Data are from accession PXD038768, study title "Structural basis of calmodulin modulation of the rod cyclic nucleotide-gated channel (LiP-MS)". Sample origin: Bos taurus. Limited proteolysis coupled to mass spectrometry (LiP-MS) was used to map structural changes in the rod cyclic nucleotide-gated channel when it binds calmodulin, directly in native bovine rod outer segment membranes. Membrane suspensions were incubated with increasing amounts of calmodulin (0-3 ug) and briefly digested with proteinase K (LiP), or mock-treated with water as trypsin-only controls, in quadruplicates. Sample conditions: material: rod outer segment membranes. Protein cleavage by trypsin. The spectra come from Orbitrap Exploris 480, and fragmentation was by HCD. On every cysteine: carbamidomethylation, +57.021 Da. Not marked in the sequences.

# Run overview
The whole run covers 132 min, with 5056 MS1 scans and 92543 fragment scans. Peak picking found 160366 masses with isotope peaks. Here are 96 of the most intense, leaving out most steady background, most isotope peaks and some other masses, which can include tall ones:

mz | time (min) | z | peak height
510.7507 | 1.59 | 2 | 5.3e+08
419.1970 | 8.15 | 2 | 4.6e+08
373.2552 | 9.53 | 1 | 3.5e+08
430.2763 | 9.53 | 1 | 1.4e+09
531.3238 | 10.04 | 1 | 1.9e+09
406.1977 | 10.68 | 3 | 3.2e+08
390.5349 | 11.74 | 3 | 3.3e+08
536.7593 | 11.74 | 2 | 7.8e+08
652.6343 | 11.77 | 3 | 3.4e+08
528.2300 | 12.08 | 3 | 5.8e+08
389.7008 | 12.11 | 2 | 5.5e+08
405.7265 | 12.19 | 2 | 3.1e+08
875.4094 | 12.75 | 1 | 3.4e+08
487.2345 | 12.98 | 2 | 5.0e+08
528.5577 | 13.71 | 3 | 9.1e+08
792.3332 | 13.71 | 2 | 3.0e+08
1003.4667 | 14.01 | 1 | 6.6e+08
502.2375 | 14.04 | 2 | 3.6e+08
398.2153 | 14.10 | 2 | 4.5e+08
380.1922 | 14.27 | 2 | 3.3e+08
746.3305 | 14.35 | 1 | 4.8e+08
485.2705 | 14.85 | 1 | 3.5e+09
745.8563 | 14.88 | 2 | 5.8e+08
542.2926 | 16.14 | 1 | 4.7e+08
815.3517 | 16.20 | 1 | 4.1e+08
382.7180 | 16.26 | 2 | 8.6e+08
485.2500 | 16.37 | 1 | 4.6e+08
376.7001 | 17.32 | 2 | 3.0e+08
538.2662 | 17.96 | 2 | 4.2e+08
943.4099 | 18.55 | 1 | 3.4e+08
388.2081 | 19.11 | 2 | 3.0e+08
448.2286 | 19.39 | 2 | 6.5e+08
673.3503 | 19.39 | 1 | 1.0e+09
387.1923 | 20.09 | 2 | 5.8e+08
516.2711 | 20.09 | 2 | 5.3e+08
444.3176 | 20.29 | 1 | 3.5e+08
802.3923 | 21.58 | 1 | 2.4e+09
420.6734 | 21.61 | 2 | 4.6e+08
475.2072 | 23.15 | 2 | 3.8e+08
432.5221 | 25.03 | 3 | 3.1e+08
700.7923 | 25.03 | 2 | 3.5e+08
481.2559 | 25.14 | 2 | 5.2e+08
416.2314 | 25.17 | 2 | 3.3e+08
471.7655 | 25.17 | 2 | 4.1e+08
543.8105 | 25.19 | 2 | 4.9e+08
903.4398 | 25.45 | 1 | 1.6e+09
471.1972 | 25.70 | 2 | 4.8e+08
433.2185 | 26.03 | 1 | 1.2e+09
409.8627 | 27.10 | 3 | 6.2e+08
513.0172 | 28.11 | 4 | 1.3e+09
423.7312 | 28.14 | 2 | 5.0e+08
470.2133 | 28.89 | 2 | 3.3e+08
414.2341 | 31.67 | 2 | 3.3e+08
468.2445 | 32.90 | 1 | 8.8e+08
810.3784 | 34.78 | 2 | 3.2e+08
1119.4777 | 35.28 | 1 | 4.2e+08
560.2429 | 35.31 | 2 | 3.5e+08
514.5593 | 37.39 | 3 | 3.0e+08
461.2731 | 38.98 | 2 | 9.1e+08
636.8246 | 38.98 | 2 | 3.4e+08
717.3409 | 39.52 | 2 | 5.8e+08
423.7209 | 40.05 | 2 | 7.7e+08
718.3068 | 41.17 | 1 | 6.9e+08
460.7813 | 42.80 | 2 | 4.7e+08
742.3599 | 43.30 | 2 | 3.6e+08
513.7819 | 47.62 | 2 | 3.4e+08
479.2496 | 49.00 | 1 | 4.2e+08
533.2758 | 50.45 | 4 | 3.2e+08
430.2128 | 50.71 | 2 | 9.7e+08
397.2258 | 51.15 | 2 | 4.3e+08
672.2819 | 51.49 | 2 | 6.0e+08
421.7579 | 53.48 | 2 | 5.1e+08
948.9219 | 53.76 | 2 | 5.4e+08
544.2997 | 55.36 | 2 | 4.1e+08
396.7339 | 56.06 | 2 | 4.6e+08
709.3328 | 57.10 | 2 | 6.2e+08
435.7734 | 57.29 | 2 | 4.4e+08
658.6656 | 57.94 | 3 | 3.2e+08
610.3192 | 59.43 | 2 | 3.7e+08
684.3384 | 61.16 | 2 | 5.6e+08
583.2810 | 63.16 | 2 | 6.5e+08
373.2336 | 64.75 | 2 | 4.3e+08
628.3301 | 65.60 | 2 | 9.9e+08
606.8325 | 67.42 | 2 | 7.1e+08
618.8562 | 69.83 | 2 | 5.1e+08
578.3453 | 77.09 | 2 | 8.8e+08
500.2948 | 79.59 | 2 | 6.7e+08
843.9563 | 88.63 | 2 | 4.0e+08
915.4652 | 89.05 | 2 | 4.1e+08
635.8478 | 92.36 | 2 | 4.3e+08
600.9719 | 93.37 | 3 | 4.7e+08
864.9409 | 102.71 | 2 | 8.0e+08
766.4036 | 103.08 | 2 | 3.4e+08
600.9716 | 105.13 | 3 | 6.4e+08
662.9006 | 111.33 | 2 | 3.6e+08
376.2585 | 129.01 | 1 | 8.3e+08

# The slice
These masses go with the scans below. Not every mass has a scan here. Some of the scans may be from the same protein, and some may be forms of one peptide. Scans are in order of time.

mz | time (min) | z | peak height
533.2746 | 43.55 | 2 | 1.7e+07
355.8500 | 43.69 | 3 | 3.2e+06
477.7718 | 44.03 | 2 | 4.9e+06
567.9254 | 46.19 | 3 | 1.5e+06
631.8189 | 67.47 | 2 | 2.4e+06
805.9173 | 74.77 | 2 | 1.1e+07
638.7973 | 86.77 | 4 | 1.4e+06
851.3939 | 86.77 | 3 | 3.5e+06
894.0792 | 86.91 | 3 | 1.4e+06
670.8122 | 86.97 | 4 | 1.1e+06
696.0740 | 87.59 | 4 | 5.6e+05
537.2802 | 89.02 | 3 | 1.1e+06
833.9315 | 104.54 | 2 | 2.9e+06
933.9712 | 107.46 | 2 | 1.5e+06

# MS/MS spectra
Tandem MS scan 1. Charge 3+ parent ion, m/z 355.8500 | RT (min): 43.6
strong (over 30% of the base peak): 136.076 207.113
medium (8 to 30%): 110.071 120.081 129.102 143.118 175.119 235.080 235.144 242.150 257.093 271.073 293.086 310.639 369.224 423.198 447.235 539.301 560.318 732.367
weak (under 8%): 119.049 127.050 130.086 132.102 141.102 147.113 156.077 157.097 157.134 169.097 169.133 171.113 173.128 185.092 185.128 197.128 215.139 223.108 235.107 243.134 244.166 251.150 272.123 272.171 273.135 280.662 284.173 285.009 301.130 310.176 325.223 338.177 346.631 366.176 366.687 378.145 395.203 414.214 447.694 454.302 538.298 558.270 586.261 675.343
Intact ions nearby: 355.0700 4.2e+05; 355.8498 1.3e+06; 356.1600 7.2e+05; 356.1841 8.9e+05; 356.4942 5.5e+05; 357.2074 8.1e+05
Call: AYVGDIHYK
Reliability: confident
Explained peaks: {"imm. H": 110.071, "y1-H2O": 129.102, "y1-NH3": 130.086, "imm. Y": 136.076, "y1": 147.113, "int VG": 157.097, "a2": 207.113, "b2": 235.107, "int IH": 251.150, "int VGD": 272.123, "int HY-CO": 273.135, "y4(2+)": 280.662, "int HY": 301.130, "y2": 310.176, "y5(2+)": 338.177, "int DIH": 366.176, "y6(2+)": 366.687, "int IHY": 414.214, "int GDIH": 423.198, "y3": 447.235, "y4": 560.318, "y5": 675.343, "y6": 732.367}

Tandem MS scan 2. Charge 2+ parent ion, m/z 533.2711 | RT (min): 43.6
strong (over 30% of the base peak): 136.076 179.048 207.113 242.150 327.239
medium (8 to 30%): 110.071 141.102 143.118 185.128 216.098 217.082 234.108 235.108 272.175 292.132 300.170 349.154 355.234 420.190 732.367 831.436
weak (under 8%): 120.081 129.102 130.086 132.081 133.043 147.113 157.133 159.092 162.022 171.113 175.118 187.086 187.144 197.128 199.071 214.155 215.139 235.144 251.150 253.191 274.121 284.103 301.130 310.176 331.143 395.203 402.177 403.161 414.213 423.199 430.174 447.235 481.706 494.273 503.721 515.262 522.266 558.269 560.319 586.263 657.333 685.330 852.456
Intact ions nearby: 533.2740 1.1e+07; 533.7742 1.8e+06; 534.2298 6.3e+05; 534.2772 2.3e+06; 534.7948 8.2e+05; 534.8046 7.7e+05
Same neutral mass as scan 1, in a different charge state and at about the same time. Recurring here: scan 1's b2, y1, y2, y3, y4 and y6.
Call: AYVGDIHYK
Reliability: fairly confident
Explained peaks: {"imm. H": 110.071, "y1-H2O": 129.102, "y1-NH3": 130.086, "imm. Y": 136.076, "y1": 147.113, "a2": 207.113, "b2": 235.108, "y2": 310.176, "int IHY": 414.213, "int GDIH": 423.199, "y3": 447.235, "y4": 560.319, "y5-H2O": 657.333, "y6": 732.367, "y7": 831.436}

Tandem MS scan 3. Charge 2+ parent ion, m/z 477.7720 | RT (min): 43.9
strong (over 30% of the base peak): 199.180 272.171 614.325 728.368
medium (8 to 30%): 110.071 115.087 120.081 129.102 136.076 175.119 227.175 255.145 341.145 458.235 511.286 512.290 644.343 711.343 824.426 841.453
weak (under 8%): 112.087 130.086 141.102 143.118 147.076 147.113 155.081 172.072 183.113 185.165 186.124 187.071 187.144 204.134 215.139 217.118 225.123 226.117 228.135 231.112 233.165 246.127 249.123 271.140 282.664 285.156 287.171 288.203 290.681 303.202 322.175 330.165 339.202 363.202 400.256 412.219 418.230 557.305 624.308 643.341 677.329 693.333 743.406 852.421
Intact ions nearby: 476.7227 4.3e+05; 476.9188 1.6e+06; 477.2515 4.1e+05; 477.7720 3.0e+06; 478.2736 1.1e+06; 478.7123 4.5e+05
Call: ILNGVGEPR
Reliability: confident
Explained peaks: {"imm. R-NH3": 112.087, "int NG": 172.072, "y1": 175.119, "int GE": 187.071, "a2": 199.180, "b2": 227.175, "int LN": 228.135, "y2-NH3": 255.145, "int NGV": 271.140, "y2": 272.171, "int LNG": 285.156, "y4": 458.235, "y5": 557.305, "y6": 614.325, "y7-NH3": 711.343, "y7": 728.368, "y8-NH3": 824.426, "y8": 841.453}

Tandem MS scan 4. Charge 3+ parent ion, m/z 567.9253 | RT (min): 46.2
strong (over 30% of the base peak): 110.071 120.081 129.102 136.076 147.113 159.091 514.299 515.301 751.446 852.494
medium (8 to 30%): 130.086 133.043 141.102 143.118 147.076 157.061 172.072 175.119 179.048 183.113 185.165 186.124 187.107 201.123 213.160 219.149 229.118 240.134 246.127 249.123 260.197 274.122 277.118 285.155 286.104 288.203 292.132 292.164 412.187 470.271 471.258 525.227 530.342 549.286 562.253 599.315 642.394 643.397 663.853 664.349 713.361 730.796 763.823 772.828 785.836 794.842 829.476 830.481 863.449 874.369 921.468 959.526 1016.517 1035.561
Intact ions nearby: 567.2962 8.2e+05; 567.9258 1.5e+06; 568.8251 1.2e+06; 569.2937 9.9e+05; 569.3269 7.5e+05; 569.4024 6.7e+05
Call: IDESSLTGESDQVRK, carrying a calcium ion in place of two protons (+37.947 Da) at an undetermined site
Reliability: tentative
Explained peaks: {"y1-H2O": 129.102, "y1-NH3": 130.086, "y1": 147.113, "a2": 201.123, "b2": 229.118, "y4": 530.342, "precursor-NH3(3+)": 562.253, "y14-H2O(2+)": 785.836, "y14(2+)": 794.842}

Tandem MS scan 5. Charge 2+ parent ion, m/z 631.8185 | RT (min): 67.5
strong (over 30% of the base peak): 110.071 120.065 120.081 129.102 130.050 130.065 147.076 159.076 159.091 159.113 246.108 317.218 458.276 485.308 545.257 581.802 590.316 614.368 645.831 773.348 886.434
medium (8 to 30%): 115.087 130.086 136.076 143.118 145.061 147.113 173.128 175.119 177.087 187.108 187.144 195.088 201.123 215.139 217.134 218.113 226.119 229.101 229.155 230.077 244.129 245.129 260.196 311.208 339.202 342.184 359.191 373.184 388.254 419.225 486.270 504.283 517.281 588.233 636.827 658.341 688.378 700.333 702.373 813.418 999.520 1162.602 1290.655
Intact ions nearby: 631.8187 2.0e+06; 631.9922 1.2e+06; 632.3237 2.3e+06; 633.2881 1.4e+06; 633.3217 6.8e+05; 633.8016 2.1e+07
Call: SVDKDPMLLSGT
Reliability: confident
Explained peaks: {"y1": 120.065, "y2-H2O": 159.076, "a2": 159.113, "y2": 177.087, "b2": 187.108, "y3-H2O": 246.108, "int PML": 342.184, "y4-H2O": 359.191, "b5": 545.257, "b7": 773.348, "b8": 886.434, "b9": 999.520}

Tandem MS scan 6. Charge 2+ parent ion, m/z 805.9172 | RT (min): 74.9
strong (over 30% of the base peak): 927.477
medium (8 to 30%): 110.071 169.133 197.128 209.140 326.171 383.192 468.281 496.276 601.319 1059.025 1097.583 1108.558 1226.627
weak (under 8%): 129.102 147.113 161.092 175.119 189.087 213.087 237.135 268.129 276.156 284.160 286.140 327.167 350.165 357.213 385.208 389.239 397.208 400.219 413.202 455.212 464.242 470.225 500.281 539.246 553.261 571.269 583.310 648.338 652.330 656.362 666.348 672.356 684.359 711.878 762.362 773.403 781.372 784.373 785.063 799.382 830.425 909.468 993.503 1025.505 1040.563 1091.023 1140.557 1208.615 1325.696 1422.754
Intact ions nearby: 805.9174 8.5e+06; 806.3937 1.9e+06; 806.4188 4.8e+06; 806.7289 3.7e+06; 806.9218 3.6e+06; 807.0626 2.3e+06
Call: TSPVEGLPGTAPDLEK
Reliability: confident
Explained peaks: {"y1-H2O": 129.102, "y1": 147.113, "a2": 161.092, "int PV-CO": 169.133, "b2": 189.087, "int PV": 197.128, "int PD": 213.087, "b3-H2O": 268.129, "y2": 276.156, "int SPV": 284.160, "b3": 286.140, "int PVE": 326.171, "int PGTA": 327.167, "a4": 357.213, "int PVEG": 383.192, "b4": 385.208, "y3": 389.239, "int EGLP": 397.208, "int SPVE": 413.202, "int PDLE": 455.212, "y9(2+)": 464.242, "int PVEGL": 496.276, "int PGTAPD": 539.246, "b6-H2O": 553.261, "b6": 571.269, "y5-H2O": 583.310, "y5": 601.319, "a7": 656.362, "b7-H2O": 666.348, "y6": 672.356, "b7": 684.359, "y14(2+)": 711.878, "y7": 773.403, "y8": 830.425, "y9-H2O": 909.468, "y9": 927.477, "y10": 1040.563, "y11": 1097.583, "y12-H2O": 1208.615, "y12": 1226.627, "y13": 1325.696, "y14": 1422.754}

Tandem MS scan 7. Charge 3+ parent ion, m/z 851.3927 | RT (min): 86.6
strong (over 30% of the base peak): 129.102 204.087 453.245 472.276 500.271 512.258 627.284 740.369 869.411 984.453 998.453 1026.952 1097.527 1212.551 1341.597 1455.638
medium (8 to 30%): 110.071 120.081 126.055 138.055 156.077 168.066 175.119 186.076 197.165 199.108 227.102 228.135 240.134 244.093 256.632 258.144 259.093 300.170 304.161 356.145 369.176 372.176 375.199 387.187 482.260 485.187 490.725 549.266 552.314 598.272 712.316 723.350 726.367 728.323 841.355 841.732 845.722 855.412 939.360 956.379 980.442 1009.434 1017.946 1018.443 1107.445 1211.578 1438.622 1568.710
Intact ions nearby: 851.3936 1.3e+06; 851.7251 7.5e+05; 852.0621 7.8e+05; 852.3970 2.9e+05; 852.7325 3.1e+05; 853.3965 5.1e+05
Call: KEEIPEEELNEDVEEIDHAER
Reliability: confident
Explained peaks: {"imm. H": 110.071, "y1": 175.119, "int PE-CO": 199.108, "int PE": 227.102, "int LN": 228.135, "b2-H2O": 240.134, "int NE": 244.093, "y4(2+)": 256.632, "b2": 258.144, "int EE": 259.093, "y2": 304.161, "int PEE": 356.145, "b3-H2O": 369.176, "int EEI": 372.176, "y3": 375.199, "b3": 387.187, "a4": 472.276, "b4-H2O": 482.260, "int PEEE": 485.187, "y8-H2O(2+)": 490.725, "b4": 500.271, "y4": 512.258, "b9(2+)": 549.266, "int PEEEL": 598.272, "y5": 627.284, "int PEEELN": 712.316, "b6": 726.367, "b12(2+)": 728.323, "y6": 740.369, "precursor-NH3(3+)": 845.722, "b7": 855.412, "y7": 869.411, "y8-H2O": 980.442, "b8": 984.453, "y8": 998.453, "y17-H2O(2+)": 1017.946, "y17-NH3(2+)": 1018.443, "y17(2+)": 1026.952, "b9": 1097.527, "b10": 1211.578, "y10": 1212.551, "y11": 1341.597, "b12-NH3": 1438.622, "b12": 1455.638, "y13": 1568.710}

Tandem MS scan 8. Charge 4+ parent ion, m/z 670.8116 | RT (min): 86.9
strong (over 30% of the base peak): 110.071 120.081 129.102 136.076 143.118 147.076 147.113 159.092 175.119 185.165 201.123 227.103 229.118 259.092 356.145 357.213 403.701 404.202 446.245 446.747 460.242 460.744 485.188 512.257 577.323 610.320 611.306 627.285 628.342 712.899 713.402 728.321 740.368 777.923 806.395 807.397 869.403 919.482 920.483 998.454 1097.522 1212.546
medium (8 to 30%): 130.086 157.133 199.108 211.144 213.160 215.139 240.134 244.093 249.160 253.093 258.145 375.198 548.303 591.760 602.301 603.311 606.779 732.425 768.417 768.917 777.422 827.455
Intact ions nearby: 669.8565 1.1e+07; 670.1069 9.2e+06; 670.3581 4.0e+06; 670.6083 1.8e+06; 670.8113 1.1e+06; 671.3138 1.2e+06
Against scan 7, this peptide measures about 128.06 Da heavier. Recurring here: that scan's y1, y3, y4, y5, y6, y7, y8 and y10.
Call: QKEEIPEEELNEDVEEIDHAER
Reliability: confident
Explained peaks: {"imm. H": 110.071, "b2-H2O(2+)": 120.081, "y1": 175.119, "b2-NH3": 240.134, "int PEE": 356.145, "y3": 375.198, "int PEEE": 485.188, "y4": 512.257, "y10(2+)": 606.779, "b5-H2O": 610.320, "b5-NH3": 611.306, "y5": 627.285, "y12(2+)": 728.321, "y6": 740.368, "y7": 869.403, "y8": 998.454, "y9": 1097.522, "y10": 1212.546}

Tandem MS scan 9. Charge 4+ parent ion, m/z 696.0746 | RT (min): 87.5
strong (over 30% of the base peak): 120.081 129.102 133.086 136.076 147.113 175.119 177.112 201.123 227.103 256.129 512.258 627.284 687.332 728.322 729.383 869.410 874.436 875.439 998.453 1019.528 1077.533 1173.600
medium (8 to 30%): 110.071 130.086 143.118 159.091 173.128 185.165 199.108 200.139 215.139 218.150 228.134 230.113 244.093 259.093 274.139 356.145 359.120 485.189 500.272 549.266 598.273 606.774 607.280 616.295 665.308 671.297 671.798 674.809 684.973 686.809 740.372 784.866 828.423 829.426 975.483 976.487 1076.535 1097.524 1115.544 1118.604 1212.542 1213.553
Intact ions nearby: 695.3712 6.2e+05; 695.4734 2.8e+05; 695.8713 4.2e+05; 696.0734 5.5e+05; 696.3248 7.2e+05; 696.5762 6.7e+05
Compared with scan 8, this peptide measures about 101.05 Da heavier. Recurring here: scan 8's y5, y6, y7, y8, y9, y10, y10(2+) and y12(2+).
Call: TQKEEIPEEELNEDVEEIDHAER
Reliability: confident
Explained peaks: {"imm. H": 110.071, "y1": 175.119, "b2": 230.113, "int PEE": 356.145, "int NED": 359.120, "int PEEE": 485.189, "int KEEI": 500.272, "y4": 512.258, "y9(2+)": 549.266, "b5-H2O": 598.273, "y10(2+)": 606.774, "b10(2+)": 607.280, "b5": 616.295, "y5": 627.284, "y11(2+)": 671.297, "y11(2+) isotope": 671.798, "y17(3+)": 684.973, "y12(2+)": 728.322, "b6": 729.383, "y6": 740.372, "y13(2+)": 784.866, "y7": 869.410, "y8": 998.453, "y9": 1097.524, "y10": 1212.542, "b10": 1213.553}

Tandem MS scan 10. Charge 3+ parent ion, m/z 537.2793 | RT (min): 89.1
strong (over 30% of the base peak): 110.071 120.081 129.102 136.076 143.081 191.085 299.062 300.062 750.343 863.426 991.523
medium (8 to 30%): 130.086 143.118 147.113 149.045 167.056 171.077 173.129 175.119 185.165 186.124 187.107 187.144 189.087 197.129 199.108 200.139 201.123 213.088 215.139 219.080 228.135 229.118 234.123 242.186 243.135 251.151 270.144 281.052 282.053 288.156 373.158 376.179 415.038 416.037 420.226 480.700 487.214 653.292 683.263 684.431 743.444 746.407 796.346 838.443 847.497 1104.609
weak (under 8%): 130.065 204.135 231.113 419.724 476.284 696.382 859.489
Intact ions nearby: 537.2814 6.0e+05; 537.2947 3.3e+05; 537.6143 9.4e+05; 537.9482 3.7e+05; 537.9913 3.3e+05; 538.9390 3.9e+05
Call: SMSTVIKLPDESFR
Reliability: confident
Explained peaks: {"imm. F": 120.081, "y1": 175.119, "a2": 191.085, "b2": 219.080, "int STV-H2O": 270.144, "int STV": 288.156, "y5": 653.292, "y12(2+)": 696.382, "y6": 750.343, "y7": 863.426, "y8": 991.523, "y9": 1104.609}

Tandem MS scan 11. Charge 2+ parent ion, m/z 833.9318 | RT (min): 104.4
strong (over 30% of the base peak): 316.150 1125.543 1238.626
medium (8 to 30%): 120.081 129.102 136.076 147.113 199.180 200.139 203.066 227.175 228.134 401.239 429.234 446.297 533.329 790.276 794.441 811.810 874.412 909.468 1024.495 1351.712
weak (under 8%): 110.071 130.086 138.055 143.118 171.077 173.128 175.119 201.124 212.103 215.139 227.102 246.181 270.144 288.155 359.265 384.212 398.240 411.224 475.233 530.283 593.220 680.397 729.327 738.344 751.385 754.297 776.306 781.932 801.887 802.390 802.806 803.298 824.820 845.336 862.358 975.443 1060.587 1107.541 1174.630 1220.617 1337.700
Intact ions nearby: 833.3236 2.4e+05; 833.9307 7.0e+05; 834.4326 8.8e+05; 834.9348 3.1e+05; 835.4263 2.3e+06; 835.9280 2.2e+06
Call: SDIILTDDNFSSIVK
Reliability: confident
Explained peaks: {"imm. F": 120.081, "y1-H2O": 129.102, "y1-NH3": 130.086, "y1": 147.113, "int SI-CO": 173.128, "int II-CO": 199.180, "int SI": 201.124, "b2": 203.066, "int LT": 215.139, "int II": 227.175, "y2": 246.181, "a3": 288.155, "b3": 316.150, "y3": 359.265, "a4": 401.239, "b4-H2O": 411.224, "b4": 429.234, "y4": 446.297, "y5": 533.329, "y6": 680.397, "y7": 794.441, "y8": 909.468, "y9": 1024.495, "y10-H2O": 1107.541, "y10": 1125.543, "y11-H2O": 1220.617, "y11": 1238.626, "y12": 1351.712}

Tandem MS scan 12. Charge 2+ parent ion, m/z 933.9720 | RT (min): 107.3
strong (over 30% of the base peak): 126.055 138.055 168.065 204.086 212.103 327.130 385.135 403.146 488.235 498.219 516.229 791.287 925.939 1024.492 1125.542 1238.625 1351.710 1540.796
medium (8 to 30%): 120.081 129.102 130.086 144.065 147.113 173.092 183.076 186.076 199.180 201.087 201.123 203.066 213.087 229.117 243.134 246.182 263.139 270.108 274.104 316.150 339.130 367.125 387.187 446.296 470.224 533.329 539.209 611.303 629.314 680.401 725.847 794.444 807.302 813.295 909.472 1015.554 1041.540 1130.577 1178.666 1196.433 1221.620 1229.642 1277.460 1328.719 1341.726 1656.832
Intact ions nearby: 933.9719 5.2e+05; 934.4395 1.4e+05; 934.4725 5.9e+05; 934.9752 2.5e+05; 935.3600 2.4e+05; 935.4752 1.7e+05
Against scan 11, the neutral mass is about 200.08 Da heavier. Shared peaks include that scan's y5, y6, y7, y8, y9, y10, y11 and y12. Shifted by that mass: scan 11's b2 to 403.146 (b4 here), b3 to 516.229 (b5 here), b4 to 629.314 (b6 here).
Call: EASDIILTDDNFSSIVK
Reliability: confident
Explained peaks: {"imm. F": 120.081, "y1-H2O": 129.102, "y1-NH3": 130.086, "y1": 147.113, "a2": 173.092, "b2-H2O": 183.076, "b2": 201.087, "int SI": 201.123, "int SD": 203.066, "int DI": 229.117, "y2": 246.182, "b3-H2O": 270.108, "int ASD": 274.104, "int SDI": 316.150, "b4-H2O": 385.135, "int ASDI": 387.187, "b4": 403.146, "y4": 446.296, "a5": 488.235, "b5-H2O": 498.219, "b5": 516.229, "y5": 533.329, "b6-H2O": 611.303, "b6": 629.314, "y6": 680.401, "y7": 794.444, "y8": 909.472, "y9": 1024.492, "y10": 1125.542, "y11": 1238.625, "y12": 1351.710}

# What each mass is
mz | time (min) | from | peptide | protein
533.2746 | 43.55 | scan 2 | AYVGDIHYK | ATP2B2
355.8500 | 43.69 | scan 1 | AYVGDIHYK | ATP2B2
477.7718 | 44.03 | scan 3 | ILNGVGEPR | ATP2B2
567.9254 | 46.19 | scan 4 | IDESSLTGESDQVRK, carrying a calcium ion in place of two protons (+37.947 Da) at an undetermined site (only a guess) | ATP2B2, if the peptide is right
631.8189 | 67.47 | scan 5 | SVDKDPMLLSGT | ATP2B2
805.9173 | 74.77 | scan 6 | TSPVEGLPGTAPDLEK | ATP2B2
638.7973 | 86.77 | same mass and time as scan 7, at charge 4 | KEEIPEEELNEDVEEIDHAER | ATP2B2
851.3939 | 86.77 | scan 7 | KEEIPEEELNEDVEEIDHAER | ATP2B2
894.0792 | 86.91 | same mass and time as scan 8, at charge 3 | QKEEIPEEELNEDVEEIDHAER | ATP2B2
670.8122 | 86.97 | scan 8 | QKEEIPEEELNEDVEEIDHAER | ATP2B2
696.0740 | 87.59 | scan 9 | TQKEEIPEEELNEDVEEIDHAER | ATP2B2
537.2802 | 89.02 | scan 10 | SMSTVIKLPDESFR | ATP2B2
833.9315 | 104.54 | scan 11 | SDIILTDDNFSSIVK | ATP2B2
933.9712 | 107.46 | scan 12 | EASDIILTDDNFSSIVK | ATP2B2

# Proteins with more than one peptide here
- Scans 1, 2, 3, 5, 6, 7, 8, 9, 10, 11 and 12: 10 peptides of Calcium-transporting ATPase (ATP2B2, A0AAA9TEJ1). These scans cover residues 62-77, 251-262, 514-522, 608-621, 638-646, 847-863 and 1099-1121 of its 1243 residues. Scan 4 may belong here too.